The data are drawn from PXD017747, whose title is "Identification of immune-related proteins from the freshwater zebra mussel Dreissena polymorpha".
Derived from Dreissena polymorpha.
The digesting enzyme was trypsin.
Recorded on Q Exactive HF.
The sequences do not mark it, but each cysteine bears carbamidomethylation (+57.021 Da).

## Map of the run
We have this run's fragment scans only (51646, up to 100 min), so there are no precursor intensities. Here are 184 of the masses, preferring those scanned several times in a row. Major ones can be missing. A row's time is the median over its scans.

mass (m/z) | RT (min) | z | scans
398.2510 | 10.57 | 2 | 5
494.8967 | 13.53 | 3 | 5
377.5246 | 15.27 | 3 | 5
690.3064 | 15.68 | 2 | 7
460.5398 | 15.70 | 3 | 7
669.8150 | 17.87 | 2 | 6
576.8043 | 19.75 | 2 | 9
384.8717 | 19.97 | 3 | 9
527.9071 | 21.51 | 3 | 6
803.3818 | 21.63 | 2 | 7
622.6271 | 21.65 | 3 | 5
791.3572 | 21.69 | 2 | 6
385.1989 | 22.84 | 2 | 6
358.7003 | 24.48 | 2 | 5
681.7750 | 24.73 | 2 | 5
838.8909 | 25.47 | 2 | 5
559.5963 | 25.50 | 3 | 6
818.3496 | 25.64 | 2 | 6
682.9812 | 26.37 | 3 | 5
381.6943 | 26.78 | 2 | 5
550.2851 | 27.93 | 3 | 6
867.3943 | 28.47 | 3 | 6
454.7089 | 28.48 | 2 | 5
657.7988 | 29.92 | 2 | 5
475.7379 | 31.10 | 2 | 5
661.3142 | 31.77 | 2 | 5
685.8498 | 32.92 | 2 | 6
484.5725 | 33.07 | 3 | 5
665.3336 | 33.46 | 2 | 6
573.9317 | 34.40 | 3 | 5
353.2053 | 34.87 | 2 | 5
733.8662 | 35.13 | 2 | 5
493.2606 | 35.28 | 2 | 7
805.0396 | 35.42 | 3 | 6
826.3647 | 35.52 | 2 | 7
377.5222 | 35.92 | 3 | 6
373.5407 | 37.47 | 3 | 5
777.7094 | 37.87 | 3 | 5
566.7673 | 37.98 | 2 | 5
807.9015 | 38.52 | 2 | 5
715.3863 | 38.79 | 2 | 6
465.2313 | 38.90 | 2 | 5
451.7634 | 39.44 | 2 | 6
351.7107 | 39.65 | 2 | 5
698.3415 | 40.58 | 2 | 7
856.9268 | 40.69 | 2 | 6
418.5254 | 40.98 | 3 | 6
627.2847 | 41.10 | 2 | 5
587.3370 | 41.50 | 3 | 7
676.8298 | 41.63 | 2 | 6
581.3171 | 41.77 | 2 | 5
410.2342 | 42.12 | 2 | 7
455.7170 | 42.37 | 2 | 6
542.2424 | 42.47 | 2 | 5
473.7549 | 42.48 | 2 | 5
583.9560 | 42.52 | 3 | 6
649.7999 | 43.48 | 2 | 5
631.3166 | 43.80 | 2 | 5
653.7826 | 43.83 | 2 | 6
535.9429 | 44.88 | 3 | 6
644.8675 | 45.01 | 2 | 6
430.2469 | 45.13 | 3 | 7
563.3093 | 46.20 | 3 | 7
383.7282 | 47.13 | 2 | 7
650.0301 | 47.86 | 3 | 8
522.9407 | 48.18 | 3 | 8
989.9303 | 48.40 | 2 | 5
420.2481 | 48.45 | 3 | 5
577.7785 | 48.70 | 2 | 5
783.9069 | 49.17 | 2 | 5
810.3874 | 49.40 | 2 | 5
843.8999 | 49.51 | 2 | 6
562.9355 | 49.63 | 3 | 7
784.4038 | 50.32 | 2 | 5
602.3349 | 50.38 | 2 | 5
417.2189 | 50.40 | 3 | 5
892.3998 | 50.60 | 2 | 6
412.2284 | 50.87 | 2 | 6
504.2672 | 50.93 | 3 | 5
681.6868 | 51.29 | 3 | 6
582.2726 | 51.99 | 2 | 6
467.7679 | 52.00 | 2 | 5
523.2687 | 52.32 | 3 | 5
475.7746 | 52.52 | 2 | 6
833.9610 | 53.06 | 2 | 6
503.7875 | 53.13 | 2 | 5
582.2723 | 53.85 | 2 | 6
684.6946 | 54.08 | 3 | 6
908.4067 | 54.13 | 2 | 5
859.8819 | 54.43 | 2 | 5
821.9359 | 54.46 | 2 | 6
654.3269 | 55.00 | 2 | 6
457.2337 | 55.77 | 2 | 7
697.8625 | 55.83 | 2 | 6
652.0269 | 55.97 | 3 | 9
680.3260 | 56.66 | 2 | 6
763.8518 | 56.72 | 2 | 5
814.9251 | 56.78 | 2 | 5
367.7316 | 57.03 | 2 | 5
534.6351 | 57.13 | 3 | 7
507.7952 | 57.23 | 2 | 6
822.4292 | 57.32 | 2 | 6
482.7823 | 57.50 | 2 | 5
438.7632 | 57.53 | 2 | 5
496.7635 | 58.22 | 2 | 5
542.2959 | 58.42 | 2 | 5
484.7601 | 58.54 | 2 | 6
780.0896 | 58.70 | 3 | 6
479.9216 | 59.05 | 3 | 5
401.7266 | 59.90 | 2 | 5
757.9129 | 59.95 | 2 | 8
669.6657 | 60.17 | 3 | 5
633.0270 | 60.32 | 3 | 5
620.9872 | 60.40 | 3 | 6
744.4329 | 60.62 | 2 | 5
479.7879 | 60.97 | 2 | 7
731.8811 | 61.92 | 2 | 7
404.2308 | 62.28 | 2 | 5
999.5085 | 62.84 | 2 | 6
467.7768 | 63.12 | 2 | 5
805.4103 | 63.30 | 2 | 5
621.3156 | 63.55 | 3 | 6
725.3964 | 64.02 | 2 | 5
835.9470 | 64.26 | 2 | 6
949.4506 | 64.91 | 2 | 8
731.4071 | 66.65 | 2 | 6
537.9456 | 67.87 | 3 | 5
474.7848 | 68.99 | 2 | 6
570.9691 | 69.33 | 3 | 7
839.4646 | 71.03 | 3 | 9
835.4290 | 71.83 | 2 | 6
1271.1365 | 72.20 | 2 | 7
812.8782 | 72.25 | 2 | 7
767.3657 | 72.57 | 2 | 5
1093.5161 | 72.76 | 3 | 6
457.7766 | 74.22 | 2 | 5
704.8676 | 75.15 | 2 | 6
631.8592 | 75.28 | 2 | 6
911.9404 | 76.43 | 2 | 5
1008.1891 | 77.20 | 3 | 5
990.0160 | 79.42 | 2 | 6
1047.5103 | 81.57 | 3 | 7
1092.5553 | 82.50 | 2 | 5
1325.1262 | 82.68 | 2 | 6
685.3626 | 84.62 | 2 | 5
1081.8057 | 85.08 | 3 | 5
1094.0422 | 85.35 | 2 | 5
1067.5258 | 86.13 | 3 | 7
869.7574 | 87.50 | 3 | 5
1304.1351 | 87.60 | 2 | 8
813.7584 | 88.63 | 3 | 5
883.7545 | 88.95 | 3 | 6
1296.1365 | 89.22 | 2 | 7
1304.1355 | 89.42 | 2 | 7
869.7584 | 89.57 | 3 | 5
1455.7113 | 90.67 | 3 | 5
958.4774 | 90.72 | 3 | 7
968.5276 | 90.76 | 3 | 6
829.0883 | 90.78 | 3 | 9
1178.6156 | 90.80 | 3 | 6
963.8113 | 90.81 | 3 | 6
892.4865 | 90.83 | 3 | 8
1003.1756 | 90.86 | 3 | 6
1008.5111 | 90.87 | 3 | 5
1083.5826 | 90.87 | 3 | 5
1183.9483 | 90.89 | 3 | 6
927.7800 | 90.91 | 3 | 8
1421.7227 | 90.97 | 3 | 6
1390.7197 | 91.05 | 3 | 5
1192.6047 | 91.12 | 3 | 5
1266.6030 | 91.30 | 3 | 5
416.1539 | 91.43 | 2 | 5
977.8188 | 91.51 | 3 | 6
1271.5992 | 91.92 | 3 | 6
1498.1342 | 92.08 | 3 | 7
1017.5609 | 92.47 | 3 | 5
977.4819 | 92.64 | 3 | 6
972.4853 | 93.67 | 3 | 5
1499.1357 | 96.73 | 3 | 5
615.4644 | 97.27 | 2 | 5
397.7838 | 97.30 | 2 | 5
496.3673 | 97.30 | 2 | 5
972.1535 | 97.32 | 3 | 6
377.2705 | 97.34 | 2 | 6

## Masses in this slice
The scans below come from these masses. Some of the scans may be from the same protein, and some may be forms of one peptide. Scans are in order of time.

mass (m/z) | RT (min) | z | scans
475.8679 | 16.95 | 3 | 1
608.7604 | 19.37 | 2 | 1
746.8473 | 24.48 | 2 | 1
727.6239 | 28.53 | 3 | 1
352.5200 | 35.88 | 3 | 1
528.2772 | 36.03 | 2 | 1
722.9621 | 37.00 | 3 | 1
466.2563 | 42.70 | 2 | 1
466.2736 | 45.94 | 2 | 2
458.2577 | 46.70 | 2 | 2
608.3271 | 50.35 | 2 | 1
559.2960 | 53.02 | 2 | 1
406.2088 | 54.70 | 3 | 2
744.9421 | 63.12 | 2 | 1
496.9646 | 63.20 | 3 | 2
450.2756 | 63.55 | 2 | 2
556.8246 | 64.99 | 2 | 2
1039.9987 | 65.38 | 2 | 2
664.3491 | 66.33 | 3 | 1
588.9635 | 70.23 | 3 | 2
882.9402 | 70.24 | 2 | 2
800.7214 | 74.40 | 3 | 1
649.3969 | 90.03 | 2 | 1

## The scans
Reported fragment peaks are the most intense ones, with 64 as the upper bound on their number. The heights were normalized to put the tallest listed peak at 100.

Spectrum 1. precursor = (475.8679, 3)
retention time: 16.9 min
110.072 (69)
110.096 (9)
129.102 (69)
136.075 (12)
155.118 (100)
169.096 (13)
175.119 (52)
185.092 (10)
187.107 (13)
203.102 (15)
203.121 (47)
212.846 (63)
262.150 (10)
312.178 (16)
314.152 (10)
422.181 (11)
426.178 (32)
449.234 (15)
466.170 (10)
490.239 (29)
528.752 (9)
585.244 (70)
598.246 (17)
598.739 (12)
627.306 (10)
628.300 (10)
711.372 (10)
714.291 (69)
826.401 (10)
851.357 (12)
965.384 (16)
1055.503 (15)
Explained peaks:
y1 +R 175.119
y2 +S 262.150
y3 +C 422.181
y4 +Y 585.244
y5 +E 714.291
y6 +H 851.357
y6^2 426.178
y7 +N 965.384
y9^2 +TE 598.246
b3-H2O 314.152
a2 203.121
immonium H 110.072
immonium Y 136.075
Potential peptides:
  VMTENHEYCSR (99%)
Protein: CYRIA/CYRIB Rac1 binding domain-containing protein (DPMN_083434, A0A9D3Y9B9)

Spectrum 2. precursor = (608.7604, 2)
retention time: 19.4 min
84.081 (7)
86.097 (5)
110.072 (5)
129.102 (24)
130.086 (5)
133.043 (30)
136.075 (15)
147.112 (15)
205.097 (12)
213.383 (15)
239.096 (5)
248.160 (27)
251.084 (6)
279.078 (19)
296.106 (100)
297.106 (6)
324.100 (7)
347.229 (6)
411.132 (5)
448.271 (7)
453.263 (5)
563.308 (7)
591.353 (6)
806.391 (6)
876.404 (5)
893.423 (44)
Explained peaks:
y1 +K 147.112
y2 +T 248.160
y3 +V 347.229
y4 +T 448.271
y5 +D 563.308
y7 +NE 806.391
y8 +S 893.423
b2 +CY 324.100
b3 +S 411.132
y1-H2O 129.102
y1-NH3 130.086
y8-NH3 876.404
a1 133.043
a2 296.106
immonium K-NH3 84.081
immonium Y 136.075
Potential peptides:
  CYSNEDTVTK (99%)
Protein: Elongation factor-1 gamma (DPMN_094530, A0A9D4L4W7)

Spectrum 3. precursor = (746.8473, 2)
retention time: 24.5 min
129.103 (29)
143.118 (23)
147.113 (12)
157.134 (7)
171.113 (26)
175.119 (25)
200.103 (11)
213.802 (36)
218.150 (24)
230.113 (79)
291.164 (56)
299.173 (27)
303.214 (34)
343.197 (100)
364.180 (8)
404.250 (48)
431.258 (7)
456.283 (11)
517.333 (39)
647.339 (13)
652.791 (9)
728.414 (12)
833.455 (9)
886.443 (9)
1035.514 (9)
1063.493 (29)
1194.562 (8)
Explained peaks:
y1 +K 147.113
y2 +A 218.150
y4 +NV 431.258
y6 +TD 647.339
y9 +CQQ 1063.493
b2 +VA 171.113
b3 +Q 299.173
y1-H2O 129.103
y11-H2O^2 652.791
a2 143.118
Potential peptides:
  VAQMCQQTDNVAK (99%)
Protein: Sema domain-containing protein (DPMN_017330, A0A9D4NF53)

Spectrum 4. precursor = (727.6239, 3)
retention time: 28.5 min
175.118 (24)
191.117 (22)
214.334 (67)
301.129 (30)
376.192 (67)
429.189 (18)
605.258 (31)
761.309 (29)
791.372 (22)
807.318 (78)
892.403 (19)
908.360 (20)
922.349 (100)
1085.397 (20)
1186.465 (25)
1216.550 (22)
Explained peaks:
y1 +R 175.118
y3 +SN 376.192
y5 +ND 605.258
y7 +SD 807.318
y8 +D 922.349
y9 +Y 1085.397
y10 +T 1186.465
b2 +YH 301.129
b3 +Q 429.189
b6 +GQM[Oxidation] 761.309
b7 +F 908.360
Potential peptides:
  YHQGQM[Oxidation]FSTYDSDNDSNR (99%)
Protein: Fibrinogen C-terminal domain-containing protein (DPMN_165562, A0A9D4EXU6)

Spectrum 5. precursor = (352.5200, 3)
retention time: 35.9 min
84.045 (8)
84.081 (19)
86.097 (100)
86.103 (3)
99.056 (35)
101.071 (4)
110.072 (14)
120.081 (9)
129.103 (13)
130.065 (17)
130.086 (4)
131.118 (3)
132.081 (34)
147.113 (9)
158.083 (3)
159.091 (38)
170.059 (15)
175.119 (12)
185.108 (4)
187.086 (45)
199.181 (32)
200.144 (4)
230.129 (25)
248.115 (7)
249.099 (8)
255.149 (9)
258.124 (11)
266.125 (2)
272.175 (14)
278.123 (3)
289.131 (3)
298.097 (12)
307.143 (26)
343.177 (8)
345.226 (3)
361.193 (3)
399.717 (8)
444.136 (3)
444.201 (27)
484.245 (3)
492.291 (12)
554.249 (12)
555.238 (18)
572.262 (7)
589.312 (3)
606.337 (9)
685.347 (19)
Explained peaks:
y1 +K 147.113
y2 +C 307.143
y3 +H 444.201
y4 +Q 572.262
y5 +L 685.347
y5^2 343.177
y6^2 +L 399.717
b2 +AW 258.124
y1-H2O 129.103
y1-NH3 130.086
y2-H2O 289.131
y4-H2O 554.249
y4-NH3 555.238
y4-NH3^2 278.123
y7-NH3^2 484.245
a2 230.129
int QH 266.125
int HC 298.097
int LLQH 492.291
immonium Q-NH3 84.045
immonium K-NH3 84.081
immonium L/I 86.097
immonium Q 101.071
immonium H 110.072
immonium W 159.091
Potential peptides:
  AWLLQHCK (99%)
Protein: Glucose-6-phosphate isomerase (DPMN_173383, A0A9D4E2K9)

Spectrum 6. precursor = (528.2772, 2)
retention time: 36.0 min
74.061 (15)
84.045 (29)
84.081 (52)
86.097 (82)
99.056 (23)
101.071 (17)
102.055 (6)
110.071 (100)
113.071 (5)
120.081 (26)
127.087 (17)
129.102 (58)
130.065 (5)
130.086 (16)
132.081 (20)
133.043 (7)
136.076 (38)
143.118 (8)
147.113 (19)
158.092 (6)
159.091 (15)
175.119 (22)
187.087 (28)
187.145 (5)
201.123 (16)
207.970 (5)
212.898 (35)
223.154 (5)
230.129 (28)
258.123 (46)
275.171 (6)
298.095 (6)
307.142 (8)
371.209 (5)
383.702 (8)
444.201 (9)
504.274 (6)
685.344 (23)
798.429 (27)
Same neutral mass as scan 5, in a different charge state and at about the same time. Shared peaks include that scan's b2, y1, y2, y3 and y5.
Explained peaks:
y1 +K 147.113
y2 +C 307.142
y3 +H 444.201
y5 +LQ 685.344
y6 +L 798.429
b2 +AW 258.123
b3 +L 371.209
y1-H2O 129.102
y1-NH3 130.086
a2 230.129
int HC 298.095
immonium Q-NH3 84.045
immonium K-NH3 84.081
immonium L/I 86.097
immonium Q 101.071
immonium H 110.071
immonium C(cam) 133.043
immonium W 159.091
Potential peptides:
  AWLLQHCK (98%)
Protein: Glucose-6-phosphate isomerase (DPMN_173383, A0A9D4E2K9)

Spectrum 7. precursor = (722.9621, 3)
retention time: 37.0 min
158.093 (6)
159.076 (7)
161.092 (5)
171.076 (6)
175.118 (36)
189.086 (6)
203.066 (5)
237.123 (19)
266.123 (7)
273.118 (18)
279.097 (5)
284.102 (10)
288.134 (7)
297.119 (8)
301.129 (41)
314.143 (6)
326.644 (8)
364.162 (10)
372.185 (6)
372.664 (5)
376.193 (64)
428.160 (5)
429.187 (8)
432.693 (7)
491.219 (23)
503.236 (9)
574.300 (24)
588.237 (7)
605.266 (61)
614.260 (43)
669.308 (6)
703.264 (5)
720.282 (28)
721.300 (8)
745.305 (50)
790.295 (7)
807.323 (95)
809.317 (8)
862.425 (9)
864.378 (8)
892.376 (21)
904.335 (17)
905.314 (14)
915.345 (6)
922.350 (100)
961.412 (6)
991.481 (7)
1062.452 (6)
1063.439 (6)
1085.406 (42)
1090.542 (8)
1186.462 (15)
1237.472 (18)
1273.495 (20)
Explained peaks:
y1 +R 175.118
y3 +SN 376.193
y4 +D 491.219
y5 +N 605.266
y6 +D 720.282
y7 +S 807.323
y8 +D 922.350
y9 +Y 1085.406
y10 +T 1186.462
y11 +S 1273.495
b2 +YH 301.129
b3 +Q 429.187
b5 +GQ 614.260
b6 +M 745.305
b7 +F 892.376
y1-NH3 158.093
y5-NH3 588.237
y6-NH3 703.264
y7-NH3 790.295
y8-H2O 904.335
y8-NH3 905.314
b8-H2O 961.412
b9-H2O 1062.452
b9-NH3 1063.439
a7 864.378
int ST-CO 161.092
int ST-H2O 171.076
int ST 189.086
int DS 203.066
int HQ 266.123
int YD 279.097
int QGQ 314.143
Potential peptides:
  YHQGQMFSTYDSDNDSNR as its M+2 isotope (99%)
Protein: Fibrinogen C-terminal domain-containing protein (DPMN_165562, A0A9D4EXU6)

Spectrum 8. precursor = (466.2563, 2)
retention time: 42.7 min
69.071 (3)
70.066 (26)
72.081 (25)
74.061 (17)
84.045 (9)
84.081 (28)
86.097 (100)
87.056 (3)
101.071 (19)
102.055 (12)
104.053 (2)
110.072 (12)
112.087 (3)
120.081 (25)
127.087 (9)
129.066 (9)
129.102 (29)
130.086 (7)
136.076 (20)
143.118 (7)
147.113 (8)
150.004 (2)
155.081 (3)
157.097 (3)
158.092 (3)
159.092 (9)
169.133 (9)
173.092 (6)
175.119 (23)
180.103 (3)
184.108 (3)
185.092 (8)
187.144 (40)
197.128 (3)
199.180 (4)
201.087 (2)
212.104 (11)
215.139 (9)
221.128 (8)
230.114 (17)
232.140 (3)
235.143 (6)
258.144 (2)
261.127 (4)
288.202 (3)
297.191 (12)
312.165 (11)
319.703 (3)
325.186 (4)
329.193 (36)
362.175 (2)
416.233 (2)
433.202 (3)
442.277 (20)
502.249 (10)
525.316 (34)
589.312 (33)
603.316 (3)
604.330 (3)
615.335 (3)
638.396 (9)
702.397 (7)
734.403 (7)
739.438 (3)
Explained peaks:
y1 +R 175.119
y2 +G 232.140
y3 +P 329.193
y4 +I 442.277
y5 +M[Oxidation] 589.312
y6 +I 702.397
b2 +GA 129.066
b3 +T 230.114
b6 +IM[Oxidation]I 603.316
y1-NH3 158.092
y3-NH3 312.165
y5-CH4SO 525.316
y6-CH4SO 638.396
b3-H2O 212.104
b4-H2O 325.186
a2 101.071
int PG-CO 127.087
int PG 155.081
int AT 173.092
int TI-CO 187.144
int TI-H2O 197.128
int TI 215.139
int IM[Oxidation] 261.127
int TIM[Oxidation] 362.175
immonium P 70.066
immonium T 74.061
immonium L/I 86.097
immonium M 104.053
immonium R-NH3 112.087
Potential peptides:
  GATIM[Oxidation]IPGR (99%)
Protein: Short-chain collagen C4-like (DPMN_034599, A0A9D4M7T8)

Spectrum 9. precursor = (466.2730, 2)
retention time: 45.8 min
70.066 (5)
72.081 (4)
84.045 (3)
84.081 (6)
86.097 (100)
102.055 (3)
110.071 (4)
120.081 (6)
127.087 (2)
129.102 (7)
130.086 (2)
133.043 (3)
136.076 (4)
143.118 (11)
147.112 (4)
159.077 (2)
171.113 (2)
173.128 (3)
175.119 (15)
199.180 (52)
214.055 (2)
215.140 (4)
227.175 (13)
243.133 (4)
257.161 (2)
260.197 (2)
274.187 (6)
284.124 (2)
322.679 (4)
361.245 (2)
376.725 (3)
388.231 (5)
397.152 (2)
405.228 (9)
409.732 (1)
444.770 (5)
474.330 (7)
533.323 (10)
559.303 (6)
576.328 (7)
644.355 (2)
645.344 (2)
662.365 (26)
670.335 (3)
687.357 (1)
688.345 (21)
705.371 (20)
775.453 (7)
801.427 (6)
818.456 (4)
Explained peaks:
y1 +R 175.119
y2 +V 274.187
y3 +M 405.228
y4 +K[Carbamyl] 576.328
y5 +E 705.371
y6 +L 818.456
y6^2 409.732
b2 +LL 227.175
y2-NH3 257.161
y4-NH3 559.303
y5-H2O 687.357
y5-NH3 688.345
y6-NH3 801.427
a2 199.180
int LE-CO 215.140
int LE 243.133
immonium V 72.081
immonium E-H2O 84.045
immonium L/I 86.097
immonium E 102.055
Potential peptides:
  LLEK[Carbamyl]MVR (90%)
Protein: Short-chain collagen C4-like (DPMN_034599, A0A9D4M7T8)

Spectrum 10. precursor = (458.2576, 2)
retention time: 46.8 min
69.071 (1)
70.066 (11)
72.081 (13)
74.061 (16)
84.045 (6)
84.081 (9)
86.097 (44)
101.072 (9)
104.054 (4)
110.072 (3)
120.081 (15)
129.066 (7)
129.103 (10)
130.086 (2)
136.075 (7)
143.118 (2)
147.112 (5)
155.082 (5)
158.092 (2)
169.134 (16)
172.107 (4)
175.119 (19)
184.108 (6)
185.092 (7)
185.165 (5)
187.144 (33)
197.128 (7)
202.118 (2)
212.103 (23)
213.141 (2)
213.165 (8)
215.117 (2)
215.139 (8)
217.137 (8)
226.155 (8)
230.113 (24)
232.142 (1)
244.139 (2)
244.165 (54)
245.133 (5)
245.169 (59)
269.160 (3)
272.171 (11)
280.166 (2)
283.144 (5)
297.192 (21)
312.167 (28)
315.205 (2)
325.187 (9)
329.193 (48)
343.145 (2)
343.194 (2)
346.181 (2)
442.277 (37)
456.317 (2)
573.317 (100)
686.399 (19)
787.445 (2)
Against scan 8, this peptide measures about 16.00 Da lighter. The peaks in common include scan 8's b2, b3, y1, y2, y3 and y4. Shifted by that mass: scan 8's y5 to 573.317, y6 to 686.399.
Explained peaks:
y1 +R 175.119
y2 +G 232.142
y3 +P 329.193
y4 +I 442.277
y5 +M 573.317
y6 +I 686.399
y7 +T 787.445
b2 +GA 129.066
b3 +T 230.113
b4 +I 343.194
y1-NH3 158.092
y2-NH3 215.117
y3-NH3 312.167
b3-H2O 212.103
b4-H2O 325.187
a2 101.072
a3 202.118
a4 315.205
int PG 155.082
int TI-CO 187.144
int TI-H2O 197.128
int TI 215.139
int IM-CO 217.137
int IM 245.133
int TIM 346.181
immonium P 70.066
immonium T 74.061
immonium L/I 86.097
immonium M 104.054
Potential peptides:
  GATIMIPGR (99%)
Protein: Short-chain collagen C4-like (DPMN_034599, A0A9D4M7T8)

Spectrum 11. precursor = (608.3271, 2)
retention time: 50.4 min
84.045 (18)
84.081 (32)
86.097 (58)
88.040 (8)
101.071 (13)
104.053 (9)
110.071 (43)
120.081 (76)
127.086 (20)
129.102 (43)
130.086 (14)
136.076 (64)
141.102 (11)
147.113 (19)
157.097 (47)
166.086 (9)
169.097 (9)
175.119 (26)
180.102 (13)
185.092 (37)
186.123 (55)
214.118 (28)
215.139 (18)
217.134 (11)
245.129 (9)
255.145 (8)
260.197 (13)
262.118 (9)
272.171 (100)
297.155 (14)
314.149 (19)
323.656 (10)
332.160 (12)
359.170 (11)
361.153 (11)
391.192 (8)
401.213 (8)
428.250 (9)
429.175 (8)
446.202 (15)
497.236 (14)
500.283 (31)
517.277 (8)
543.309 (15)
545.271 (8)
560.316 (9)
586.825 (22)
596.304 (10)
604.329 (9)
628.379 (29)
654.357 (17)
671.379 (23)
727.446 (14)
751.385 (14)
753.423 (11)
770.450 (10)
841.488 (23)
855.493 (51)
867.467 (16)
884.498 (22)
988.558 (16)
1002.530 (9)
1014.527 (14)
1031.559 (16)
Explained peaks:
y1 +K 147.113
y2 +L 260.197
y8 855.493
y8^2 428.250
y9 +M[Oxidation] 1002.530
b2 +NV 214.118
b3 +M[Oxidation] 361.153
y1-H2O 129.102
y1-NH3 130.086
b3-CH4SO 297.155
a2 186.123
int PDVNA 497.236
int PDVNAV 596.304
immonium K-NH3 84.081
immonium L/I 86.097
immonium D 88.040
immonium M 104.053
Potential peptides:
  NVM[Oxidation]PDVNAVLK (90%)
Protein: Glucose-6-phosphate isomerase (DPMN_173383, A0A9D4E2K9)

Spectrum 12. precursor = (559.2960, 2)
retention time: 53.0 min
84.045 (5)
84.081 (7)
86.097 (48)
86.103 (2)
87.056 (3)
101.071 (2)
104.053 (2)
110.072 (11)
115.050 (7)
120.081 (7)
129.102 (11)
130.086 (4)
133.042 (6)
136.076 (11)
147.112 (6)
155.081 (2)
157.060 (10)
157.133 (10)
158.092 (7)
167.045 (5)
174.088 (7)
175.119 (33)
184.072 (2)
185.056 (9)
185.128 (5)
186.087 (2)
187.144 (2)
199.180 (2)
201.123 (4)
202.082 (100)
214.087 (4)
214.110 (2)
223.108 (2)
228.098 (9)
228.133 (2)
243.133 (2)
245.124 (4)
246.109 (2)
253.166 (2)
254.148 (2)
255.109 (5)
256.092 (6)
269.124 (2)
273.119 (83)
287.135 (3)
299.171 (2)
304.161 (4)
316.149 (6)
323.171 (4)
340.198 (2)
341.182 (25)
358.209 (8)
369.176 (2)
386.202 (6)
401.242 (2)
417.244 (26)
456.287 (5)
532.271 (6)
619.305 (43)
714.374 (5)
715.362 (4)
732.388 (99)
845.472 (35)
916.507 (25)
Explained peaks:
y1 +R 175.119
y2 +E 304.161
y3 +I 417.244
y4 +D 532.271
y5 +S 619.305
y6 +L 732.388
y7 +I 845.472
y8 +A 916.507
b2 +SN 202.082
b3 +A 273.119
b4 +I 386.202
y1-NH3 158.092
y2-NH3 287.135
y6-H2O 714.374
y6-NH3 715.362
b2-H2O 184.072
b2-NH3 185.056
b3-H2O 255.109
b3-NH3 256.092
b4-NH3 369.176
a2 174.088
a3 245.124
a4 358.209
int AI-CO 157.133
int AI 185.128
int NA 186.087
int LS 201.123
int IE 243.133
int NAI 299.171
int LSD 316.149
immonium E-H2O 84.045
immonium L/I 86.097
immonium N 87.056
Potential peptides:
  SNAILSDIER (99%)
Protein: Fibrinogen C-terminal domain-containing protein (DPMN_165562, A0A9D4EXU6)

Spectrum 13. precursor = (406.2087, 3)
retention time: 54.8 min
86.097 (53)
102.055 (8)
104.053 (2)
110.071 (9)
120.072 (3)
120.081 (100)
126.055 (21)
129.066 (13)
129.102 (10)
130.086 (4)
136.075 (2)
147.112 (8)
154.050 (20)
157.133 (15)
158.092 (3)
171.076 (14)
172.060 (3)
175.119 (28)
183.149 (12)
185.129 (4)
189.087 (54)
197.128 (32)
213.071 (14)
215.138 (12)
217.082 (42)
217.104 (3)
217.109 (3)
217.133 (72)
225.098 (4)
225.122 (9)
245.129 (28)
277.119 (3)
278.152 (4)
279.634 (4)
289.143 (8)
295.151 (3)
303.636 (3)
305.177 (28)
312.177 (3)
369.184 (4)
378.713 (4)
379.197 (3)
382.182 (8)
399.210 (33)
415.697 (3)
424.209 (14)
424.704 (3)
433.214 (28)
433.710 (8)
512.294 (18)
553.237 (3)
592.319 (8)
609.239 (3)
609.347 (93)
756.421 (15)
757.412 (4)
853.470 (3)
Explained peaks:
y1 +R 175.119
y2 +H 312.177
y3 +S 399.210
y4 +I 512.294
y5 +P 609.347
y5^2 305.177
y6 +F 756.421
y6^2 378.713
y7 +P 853.470
b2 +SE 217.082
y1-NH3 158.092
y2-NH3 295.151
y3-NH3 382.182
y5-NH3 592.319
a2 189.087
int FP-CO 217.133
int SH 225.098
int FP 245.129
int EF 277.119
immonium L/I 86.097
immonium E 102.055
immonium H 110.071
immonium F 120.081
Potential peptides:
  SEFPFPISHR (99%)
Protein: Sema domain-containing protein (DPMN_017330, A0A9D4NF53)

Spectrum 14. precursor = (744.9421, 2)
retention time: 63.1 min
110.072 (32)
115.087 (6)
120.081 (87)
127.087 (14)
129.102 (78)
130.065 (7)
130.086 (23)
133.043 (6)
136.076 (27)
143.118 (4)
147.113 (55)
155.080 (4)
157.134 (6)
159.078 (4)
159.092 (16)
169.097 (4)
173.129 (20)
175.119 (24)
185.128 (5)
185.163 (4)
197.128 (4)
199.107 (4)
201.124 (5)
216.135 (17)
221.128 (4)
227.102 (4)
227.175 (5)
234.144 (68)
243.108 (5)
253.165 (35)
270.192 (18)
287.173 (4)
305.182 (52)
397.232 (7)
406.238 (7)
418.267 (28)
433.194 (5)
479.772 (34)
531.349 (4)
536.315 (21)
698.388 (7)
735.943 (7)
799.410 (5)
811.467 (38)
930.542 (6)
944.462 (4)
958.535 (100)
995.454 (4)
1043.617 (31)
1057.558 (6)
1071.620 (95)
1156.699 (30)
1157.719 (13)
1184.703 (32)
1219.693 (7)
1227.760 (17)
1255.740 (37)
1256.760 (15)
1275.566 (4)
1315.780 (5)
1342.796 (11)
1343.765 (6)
Explained peaks:
y1 +K 147.113
y2 +S 234.144
y3 +A 305.182
y4 +I 418.267
y5 +I 531.349
y11 1219.693
b2 +LR 270.192
b6 698.388
b7 +L 811.467
b7^2 406.238
b8 +F 958.535
b8^2 479.772
b9 +I 1071.620
b9^2 536.315
b10 +I 1184.703
b11 +A 1255.740
y1-H2O 129.102
y1-NH3 130.086
y2-H2O 216.135
y3-H2O 287.173
b2-NH3 253.165
b7-H2O^2 397.232
a8 930.542
prec-H2O^2 735.943
int IA-CO 157.134
int AS 159.078
int IA 185.128
int PE-CO 199.107
int PE 227.102
int II 227.175
immonium F 120.081
Potential peptides:
  LRPETTLFIIASK (99%)
Protein: Glucose-6-phosphate isomerase (DPMN_173383, A0A9D4E2K9)

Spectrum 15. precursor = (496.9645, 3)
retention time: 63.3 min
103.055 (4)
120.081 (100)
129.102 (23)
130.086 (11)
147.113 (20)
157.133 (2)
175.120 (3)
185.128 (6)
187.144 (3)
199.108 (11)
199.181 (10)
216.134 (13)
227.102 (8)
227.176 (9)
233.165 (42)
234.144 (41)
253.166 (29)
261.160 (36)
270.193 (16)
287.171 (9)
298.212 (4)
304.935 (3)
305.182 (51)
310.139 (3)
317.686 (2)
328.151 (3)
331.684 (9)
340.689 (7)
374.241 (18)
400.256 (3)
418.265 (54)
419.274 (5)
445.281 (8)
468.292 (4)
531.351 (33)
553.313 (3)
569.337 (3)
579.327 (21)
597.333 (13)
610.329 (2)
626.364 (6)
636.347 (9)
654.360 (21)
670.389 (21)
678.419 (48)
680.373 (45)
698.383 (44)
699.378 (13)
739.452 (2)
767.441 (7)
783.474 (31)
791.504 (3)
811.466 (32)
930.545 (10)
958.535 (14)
Same neutral mass as scan 14, at another charge and at about the same time. Shared peaks include that scan's b6, b7, b8, y1, y2, y3, y4 and y5.
Explained peaks:
y1 +K 147.113
y2 +S 234.144
y3 +A 305.182
y4 +I 418.265
y5 +I 531.351
y6 +F 678.419
y7 +L 791.504
b2 +LR 270.193
b5 +PET 597.333
b6 +T 698.383
b7 +L 811.466
b8 +F 958.535
y1-H2O 129.102
y1-NH3 130.086
y2-H2O 216.134
y3-H2O 287.171
y4-H2O 400.256
y10-NH3^2 553.313
b2-NH3 253.166
b3-H2O^2 175.120
b5-H2O 579.327
b6-H2O 680.373
b6-H2O^2 340.689
a5 569.337
a6 670.389
a7 783.474
a8 930.545
int IA-CO 157.133
int IA 185.128
int PE-CO 199.108
int II-CO 199.181
int PE 227.102
int II 227.176
int LF-CO 233.165
int LF 261.160
int IIA 298.212
int PET-H2O 310.139
int PET 328.151
int LFI 374.241
int FIIA 445.281
immonium F 120.081
Potential peptides:
  LRPETTLFIIASK (99%)
Protein: Glucose-6-phosphate isomerase (DPMN_173383, A0A9D4E2K9)

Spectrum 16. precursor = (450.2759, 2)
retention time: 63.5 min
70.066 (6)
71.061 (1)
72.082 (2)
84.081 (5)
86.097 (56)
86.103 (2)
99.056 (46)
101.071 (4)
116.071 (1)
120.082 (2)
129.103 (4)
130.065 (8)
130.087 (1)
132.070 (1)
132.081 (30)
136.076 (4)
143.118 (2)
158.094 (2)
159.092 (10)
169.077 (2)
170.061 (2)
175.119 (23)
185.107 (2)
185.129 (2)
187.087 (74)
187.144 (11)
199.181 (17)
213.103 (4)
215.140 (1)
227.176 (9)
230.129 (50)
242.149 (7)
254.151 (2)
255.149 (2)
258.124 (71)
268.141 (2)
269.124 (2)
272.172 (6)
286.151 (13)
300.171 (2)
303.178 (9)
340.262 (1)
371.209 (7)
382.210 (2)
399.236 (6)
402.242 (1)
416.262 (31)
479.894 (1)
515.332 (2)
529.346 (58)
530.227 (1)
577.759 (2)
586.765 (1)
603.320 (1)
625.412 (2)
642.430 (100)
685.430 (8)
Explained peaks:
y1 +R 175.119
y2 +Q 303.178
y3 +I 416.262
y4 +I 529.346
y5 +L 642.430
b2 +AW 258.124
b3 +L 371.209
y1-NH3 158.094
y2-NH3 286.151
y3-NH3 399.236
a2 230.129
int LI-CO 199.181
int LI 227.176
int IQ 242.149
int WL 300.171
int LII 340.262
immonium L/I 86.097
immonium Q 101.071
immonium W 159.092
Potential peptides:
  AWLIIQR (99%)
Protein: Fibrinogen C-terminal domain-containing protein (DPMN_165562, A0A9D4EXU6)

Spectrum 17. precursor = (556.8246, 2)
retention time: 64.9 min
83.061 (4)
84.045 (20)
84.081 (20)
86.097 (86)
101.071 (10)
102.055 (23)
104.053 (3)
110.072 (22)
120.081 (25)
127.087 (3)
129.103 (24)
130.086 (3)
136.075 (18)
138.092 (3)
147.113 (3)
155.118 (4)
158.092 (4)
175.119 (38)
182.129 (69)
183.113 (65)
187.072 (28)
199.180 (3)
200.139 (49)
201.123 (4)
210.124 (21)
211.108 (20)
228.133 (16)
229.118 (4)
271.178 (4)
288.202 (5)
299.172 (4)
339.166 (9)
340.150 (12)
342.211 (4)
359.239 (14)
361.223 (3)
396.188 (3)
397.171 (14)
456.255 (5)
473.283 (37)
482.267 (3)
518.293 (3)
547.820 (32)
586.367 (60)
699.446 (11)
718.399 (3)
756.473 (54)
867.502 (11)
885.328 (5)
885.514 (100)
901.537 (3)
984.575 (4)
Explained peaks:
y1 +R 175.119
y2 +L 288.202
y3 +A 359.239
y4 +N 473.283
y5 +L 586.367
y6 +L 699.446
y7 +G 756.473
y8 +E 885.514
y9 +V 984.575
b2 +QV 228.133
y1-NH3 158.092
y2-NH3 271.178
y3-NH3 342.211
y4-NH3 456.255
y8-H2O 867.502
b2-H2O 210.124
b2-NH3 211.108
b3-H2O 339.166
b3-NH3 340.150
b4-H2O 396.188
b4-NH3 397.171
a1 101.071
a2 200.139
prec-H2O^2 547.820
int EG 187.072
int VE-CO 201.123
int VE 229.118
int LNA 299.172
immonium E-H2O 84.045
immonium L/I 86.097
immonium E 102.055
Potential peptides:
  QVEGLLNALR (99%)
Protein: CYRIA/CYRIB Rac1 binding domain-containing protein (DPMN_083434, A0A9D3Y9B9)

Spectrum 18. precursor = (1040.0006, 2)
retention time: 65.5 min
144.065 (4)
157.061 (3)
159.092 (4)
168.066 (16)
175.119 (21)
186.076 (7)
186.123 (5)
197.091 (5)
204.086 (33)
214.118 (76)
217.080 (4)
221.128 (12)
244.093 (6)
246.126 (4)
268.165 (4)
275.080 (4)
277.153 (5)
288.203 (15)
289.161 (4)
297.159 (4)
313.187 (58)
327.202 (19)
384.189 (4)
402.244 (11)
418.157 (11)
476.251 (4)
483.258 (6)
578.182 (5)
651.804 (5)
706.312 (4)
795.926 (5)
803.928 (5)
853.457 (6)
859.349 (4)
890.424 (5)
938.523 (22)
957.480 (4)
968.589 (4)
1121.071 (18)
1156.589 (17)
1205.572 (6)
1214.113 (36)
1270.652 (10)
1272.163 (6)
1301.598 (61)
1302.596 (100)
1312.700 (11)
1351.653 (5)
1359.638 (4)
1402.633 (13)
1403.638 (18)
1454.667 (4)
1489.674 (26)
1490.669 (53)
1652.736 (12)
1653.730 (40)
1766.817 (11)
Explained peaks:
y1 +R 175.119
y2 +N 289.161
y3 +L 402.244
y10 1302.596
y10^2 651.804
y11 +T 1403.638
y12 +S 1490.669
y13 +Y 1653.730
y14 +L 1766.817
b2 +VN 214.118
b3 +V 313.187
b2-NH3 197.091
a2 186.123
int NVL 327.202
Potential peptides:
  VNVLYSTPSCYTYQ[Deamidated]LNR (60%)
Protein: alpha-mannosidase (DPMN_035724, A0A9D4M9P2), if the peptide is right

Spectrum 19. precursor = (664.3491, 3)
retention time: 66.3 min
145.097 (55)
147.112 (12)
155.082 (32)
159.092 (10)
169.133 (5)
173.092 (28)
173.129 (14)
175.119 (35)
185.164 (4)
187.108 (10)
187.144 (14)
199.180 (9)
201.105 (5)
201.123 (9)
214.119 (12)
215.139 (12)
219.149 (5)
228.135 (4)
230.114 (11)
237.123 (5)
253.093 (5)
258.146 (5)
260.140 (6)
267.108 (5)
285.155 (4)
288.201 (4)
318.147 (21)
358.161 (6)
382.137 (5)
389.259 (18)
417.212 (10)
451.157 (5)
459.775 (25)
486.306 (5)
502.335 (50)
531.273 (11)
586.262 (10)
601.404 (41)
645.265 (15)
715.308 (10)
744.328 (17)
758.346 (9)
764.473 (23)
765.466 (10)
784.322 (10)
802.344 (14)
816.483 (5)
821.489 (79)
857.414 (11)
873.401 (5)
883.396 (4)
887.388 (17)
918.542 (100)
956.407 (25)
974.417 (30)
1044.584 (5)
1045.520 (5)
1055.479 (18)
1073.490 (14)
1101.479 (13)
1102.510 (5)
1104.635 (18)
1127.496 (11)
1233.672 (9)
Explained peaks:
y1 +R 175.119
y2 +I 288.201
y4 +LT 502.335
y5 +V 601.404
y6 +Y 764.473
y7 +G 821.489
y8 +P 918.542
y8^2 459.775
y10 +SV 1104.635
y11 +E 1233.672
b2 +TA 173.092
b3 +G 230.114
b7 758.346
b8 +E 887.388
b9 +S 974.417
b10 +V 1073.490
b2-H2O 155.082
b9-H2O 956.407
b10-H2O 1055.479
a2 145.097
int SV 187.108
int LT-CO 187.144
int LT 215.139
int DH 253.093
int HE 267.108
int PGY 318.147
int DHE 382.137
int VPGY 417.212
Potential peptides:
  TAGYLDHESVPGYVLTIR (99%)
Protein: Uncharacterized protein (DPMN_104299, A0A9D4H7G7)

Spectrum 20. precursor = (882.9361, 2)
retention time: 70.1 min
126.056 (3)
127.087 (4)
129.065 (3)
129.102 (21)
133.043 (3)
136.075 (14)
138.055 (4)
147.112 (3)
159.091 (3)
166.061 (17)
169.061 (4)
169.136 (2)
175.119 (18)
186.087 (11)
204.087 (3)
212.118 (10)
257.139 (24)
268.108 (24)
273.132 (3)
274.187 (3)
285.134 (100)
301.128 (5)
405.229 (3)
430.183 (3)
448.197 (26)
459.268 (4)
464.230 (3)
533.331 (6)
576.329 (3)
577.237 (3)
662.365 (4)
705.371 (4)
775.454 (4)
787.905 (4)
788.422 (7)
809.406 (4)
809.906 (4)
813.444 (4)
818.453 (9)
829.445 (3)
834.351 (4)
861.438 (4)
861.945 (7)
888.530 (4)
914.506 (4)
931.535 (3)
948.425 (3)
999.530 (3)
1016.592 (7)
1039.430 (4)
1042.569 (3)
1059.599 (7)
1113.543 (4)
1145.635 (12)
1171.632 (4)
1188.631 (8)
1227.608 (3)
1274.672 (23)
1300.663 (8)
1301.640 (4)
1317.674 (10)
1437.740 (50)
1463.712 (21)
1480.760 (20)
Against scan 9, this peptide measures about 833.33 Da heavier. The peaks in common include scan 9's y1, y2, y3, y4, y5 and y6.
Explained peaks:
y1 +R 175.119
y2 +V 274.187
y3 +M 405.229
y4 +K[Carbamyl] 576.329
y5 +E 705.371
y6 +L 818.453
y7 +L 931.535
y8 +Q 1059.599
y9 +E 1188.631
y10 +E 1317.674
y11 +Y 1480.760
y12^2 +H 809.406
b2 +FH 285.134
b3 +Y 448.197
b4 +E 577.237
b6 +EQ 834.351
y7-NH3 914.506
y8-NH3 1042.569
y10-NH3 1300.663
y11-NH3 1463.712
b3-H2O 430.183
a2 257.139
int HY-CO 273.132
int HY 301.128
immonium Y 136.075
y12^2 M+1 809.906
Potential peptides:
  FHYEEQLLEK[Carbamyl]MVR (85%)
Protein: Short-chain collagen C4-like (DPMN_034599, A0A9D4M7T8)

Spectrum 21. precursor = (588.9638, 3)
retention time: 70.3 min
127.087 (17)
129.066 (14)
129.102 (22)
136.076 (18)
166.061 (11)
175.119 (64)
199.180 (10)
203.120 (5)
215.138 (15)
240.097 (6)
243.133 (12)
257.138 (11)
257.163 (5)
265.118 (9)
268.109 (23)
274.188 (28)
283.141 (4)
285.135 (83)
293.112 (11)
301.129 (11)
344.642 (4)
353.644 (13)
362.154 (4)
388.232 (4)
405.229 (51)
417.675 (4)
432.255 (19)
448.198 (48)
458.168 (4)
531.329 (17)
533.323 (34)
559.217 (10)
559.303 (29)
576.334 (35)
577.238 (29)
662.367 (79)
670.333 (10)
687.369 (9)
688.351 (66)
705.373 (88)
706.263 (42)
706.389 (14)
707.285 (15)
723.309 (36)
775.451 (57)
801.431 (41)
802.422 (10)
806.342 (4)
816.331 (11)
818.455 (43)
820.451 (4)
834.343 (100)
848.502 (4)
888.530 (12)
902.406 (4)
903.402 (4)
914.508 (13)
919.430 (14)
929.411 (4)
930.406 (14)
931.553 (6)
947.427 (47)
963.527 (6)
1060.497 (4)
Same neutral mass as scan 20, at another charge and at about the same time. Shared peaks include scan 20's b4, b6, y1, y2, y3, y4, y5 and y6.
Explained peaks:
y1 +R 175.119
y2 +V 274.188
y3 +M 405.229
y3^2 203.120
y4 +K[Carbamyl] 576.334
y5 +E 705.373
y6 +L 818.455
b2 +FH 285.135
b3 +Y 448.198
b4 +E 577.238
b5^2 +E 353.644
b6 +Q 834.343
b6^2 417.675
b7 +L 947.427
y2-NH3 257.163
y4-NH3 559.303
y5-NH3 688.351
y6-NH3 801.431
y7-NH3 914.508
b5-H2O^2 344.642
b6-H2O 816.331
b7-H2O 929.411
b7-NH3 930.406
a2 257.138
a6 806.342
a7 919.430
int LE-CO 215.138
int LE 243.133
int YE-CO 265.118
int YE 293.112
int HY 301.129
int HYEE 559.217
immonium Y 136.076
Potential peptides:
  FHYEEQLLEK[Carbamyl]MVR (90%)
Protein: Short-chain collagen C4-like (DPMN_034599, A0A9D4M7T8)

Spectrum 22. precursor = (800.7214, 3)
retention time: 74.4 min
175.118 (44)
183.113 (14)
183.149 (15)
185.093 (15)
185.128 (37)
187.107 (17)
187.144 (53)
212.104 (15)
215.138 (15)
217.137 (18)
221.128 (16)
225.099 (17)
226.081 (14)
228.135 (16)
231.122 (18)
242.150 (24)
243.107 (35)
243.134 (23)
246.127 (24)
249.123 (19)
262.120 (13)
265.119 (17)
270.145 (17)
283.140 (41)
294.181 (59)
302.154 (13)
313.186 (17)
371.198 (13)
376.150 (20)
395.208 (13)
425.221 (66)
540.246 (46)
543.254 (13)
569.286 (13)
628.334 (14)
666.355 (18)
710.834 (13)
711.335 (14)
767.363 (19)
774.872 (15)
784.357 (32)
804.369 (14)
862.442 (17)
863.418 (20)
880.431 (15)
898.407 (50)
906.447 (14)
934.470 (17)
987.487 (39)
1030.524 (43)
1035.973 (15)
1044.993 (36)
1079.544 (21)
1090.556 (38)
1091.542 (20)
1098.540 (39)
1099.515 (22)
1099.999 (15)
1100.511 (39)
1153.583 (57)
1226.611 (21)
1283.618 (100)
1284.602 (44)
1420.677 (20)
Explained peaks:
y2 +FK 294.181
y3 +M 425.221
y4 +D 540.246
y7 +NML 898.407
y9 +SL 1098.540
y10 +Q 1226.611
y11 +G 1283.618
y12 +H 1420.677
y12^2 710.834
y13^2 +K 774.872
b2 +AL 185.128
b3 +Q 313.186
y17-NH3^2 1035.973
y18-NH3^2 1099.999
b9-H2O 1099.515
b9-NH3 1100.511
b11-H2O 1284.602
b18-H2O^2 1044.993
y12^2 M+1 711.335
Potential peptides:
  ALQNYFDKHGQSLNMLDMFK (99%)
Protein: Glucose-6-phosphate isomerase (DPMN_173383, A0A9D4E2K9)

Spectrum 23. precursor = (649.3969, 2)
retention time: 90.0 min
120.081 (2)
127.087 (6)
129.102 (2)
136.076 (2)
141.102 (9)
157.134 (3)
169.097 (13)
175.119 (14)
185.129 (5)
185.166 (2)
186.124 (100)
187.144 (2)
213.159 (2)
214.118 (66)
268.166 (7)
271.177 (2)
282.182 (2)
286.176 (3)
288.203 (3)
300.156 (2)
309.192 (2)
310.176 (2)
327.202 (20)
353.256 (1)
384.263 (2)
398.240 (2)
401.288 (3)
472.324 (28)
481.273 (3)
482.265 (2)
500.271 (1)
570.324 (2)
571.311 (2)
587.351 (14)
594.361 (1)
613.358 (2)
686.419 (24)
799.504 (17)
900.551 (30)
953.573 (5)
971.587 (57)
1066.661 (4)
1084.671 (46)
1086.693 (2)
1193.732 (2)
Explained peaks:
y1 +R 175.119
y2 +I 288.203
y3 +L 401.288
y4 +A 472.324
y5 +D 587.351
y6 +V 686.419
y7 +L 799.504
y8 +T 900.551
y9 +A 971.587
y10 +I 1084.671
b2 +NV 214.118
b3 +I 327.202
b4 +A 398.240
y2-NH3 271.177
y3-NH3 384.263
y5-NH3 570.324
y9-H2O 953.573
y10-H2O 1066.661
b3-H2O 309.192
b3-NH3 310.176
b5-H2O 481.273
b5-NH3 482.265
b6-H2O 594.361
a2 186.124
int IA-CO 157.134
int IA 185.129
int VI-CO 185.166
int VI 213.159
int IAT-H2O 268.166
int IAT 286.176
int DAL 300.156
Potential peptides:
  NVIATLVDALIR (99%)
Protein: Fibrinogen C-terminal domain-containing protein (DPMN_165562, A0A9D4EXU6)

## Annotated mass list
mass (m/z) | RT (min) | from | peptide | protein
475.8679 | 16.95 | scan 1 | VMTENHEYCSR | CYRIA/CYRIB Rac1 binding domain-containing protein (A0A9D3Y9B9)
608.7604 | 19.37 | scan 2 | CYSNEDTVTK | Elongation factor-1 gamma (A0A9D4L4W7)
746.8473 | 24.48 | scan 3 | VAQMCQQTDNVAK | Sema domain-containing protein (A0A9D4NF53)
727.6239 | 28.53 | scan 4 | YHQGQM[Oxidation]FSTYDSDNDSNR | Fibrinogen C-terminal domain-containing protein (A0A9D4EXU6)
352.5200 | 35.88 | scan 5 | AWLLQHCK | Glucose-6-phosphate isomerase (A0A9D4E2K9)
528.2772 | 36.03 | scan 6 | AWLLQHCK | Glucose-6-phosphate isomerase (A0A9D4E2K9)
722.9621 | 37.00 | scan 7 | YHQGQMFSTYDSDNDSNR as its M+2 isotope | Fibrinogen C-terminal domain-containing protein (A0A9D4EXU6)
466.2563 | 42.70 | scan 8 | GATIM[Oxidation]IPGR | Short-chain collagen C4-like (A0A9D4M7T8)
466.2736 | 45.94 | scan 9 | LLEK[Carbamyl]MVR | Short-chain collagen C4-like (A0A9D4M7T8)
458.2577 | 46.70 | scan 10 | GATIMIPGR | Short-chain collagen C4-like (A0A9D4M7T8)
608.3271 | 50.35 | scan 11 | NVM[Oxidation]PDVNAVLK | Glucose-6-phosphate isomerase (A0A9D4E2K9)
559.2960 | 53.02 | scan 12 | SNAILSDIER | Fibrinogen C-terminal domain-containing protein (A0A9D4EXU6)
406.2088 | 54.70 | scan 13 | SEFPFPISHR | Sema domain-containing protein (A0A9D4NF53)
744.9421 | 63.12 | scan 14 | LRPETTLFIIASK | Glucose-6-phosphate isomerase (A0A9D4E2K9)
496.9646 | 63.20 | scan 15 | LRPETTLFIIASK | Glucose-6-phosphate isomerase (A0A9D4E2K9)
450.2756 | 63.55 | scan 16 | AWLIIQR | Fibrinogen C-terminal domain-containing protein (A0A9D4EXU6)
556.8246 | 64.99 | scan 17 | QVEGLLNALR | CYRIA/CYRIB Rac1 binding domain-containing protein (A0A9D3Y9B9)
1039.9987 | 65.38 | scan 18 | VNVLYSTPSCYTYQ[Deamidated]LNR (uncertain) | alpha-mannosidase (A0A9D4M9P2), if the peptide is right
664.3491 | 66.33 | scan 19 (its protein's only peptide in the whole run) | TAGYLDHESVPGYVLTIR | Uncharacterized protein (A0A9D4H7G7) (rests on one peptide)
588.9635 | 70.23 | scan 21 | FHYEEQLLEK[Carbamyl]MVR | Short-chain collagen C4-like (A0A9D4M7T8)
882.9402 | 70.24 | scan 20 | FHYEEQLLEK[Carbamyl]MVR | Short-chain collagen C4-like (A0A9D4M7T8)
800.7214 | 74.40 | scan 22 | ALQNYFDKHGQSLNMLDMFK | Glucose-6-phosphate isomerase (A0A9D4E2K9)
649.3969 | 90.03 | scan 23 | NVIATLVDALIR | Fibrinogen C-terminal domain-containing protein (A0A9D4EXU6)

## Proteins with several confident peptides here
- Scans 1 and 17: 2 peptides of CYRIA/CYRIB Rac1 binding domain-containing protein (DPMN_083434, A0A9D3Y9B9). These scans cover residues 237-247 and 301-310 of its 330 residues.
- Scans 3 and 13: 2 peptides of Sema domain-containing protein (DPMN_017330, A0A9D4NF53). These scans cover residues 127-136 and 233-245 of its 296 residues.
- Scans 4, 7, 12, 16 and 23: 4 peptides of Fibrinogen C-terminal domain-containing protein (DPMN_165562, A0A9D4EXU6). These scans cover residues 27-36, 54-65, 236-242 and 331-348 of its 406 residues.
- Scans 5, 6, 11, 14, 15 and 22: 4 peptides of Glucose-6-phosphate isomerase (DPMN_173383, A0A9D4E2K9). These scans cover residues 17-36, 122-132, 203-215 and 231-238 of its 559 residues.
- Scans 8, 9, 10, 20 and 21: 3 peptides of Short-chain collagen C4-like (DPMN_034599, A0A9D4M7T8). These scans cover residues 31-43 and 169-177 of its 258 residues.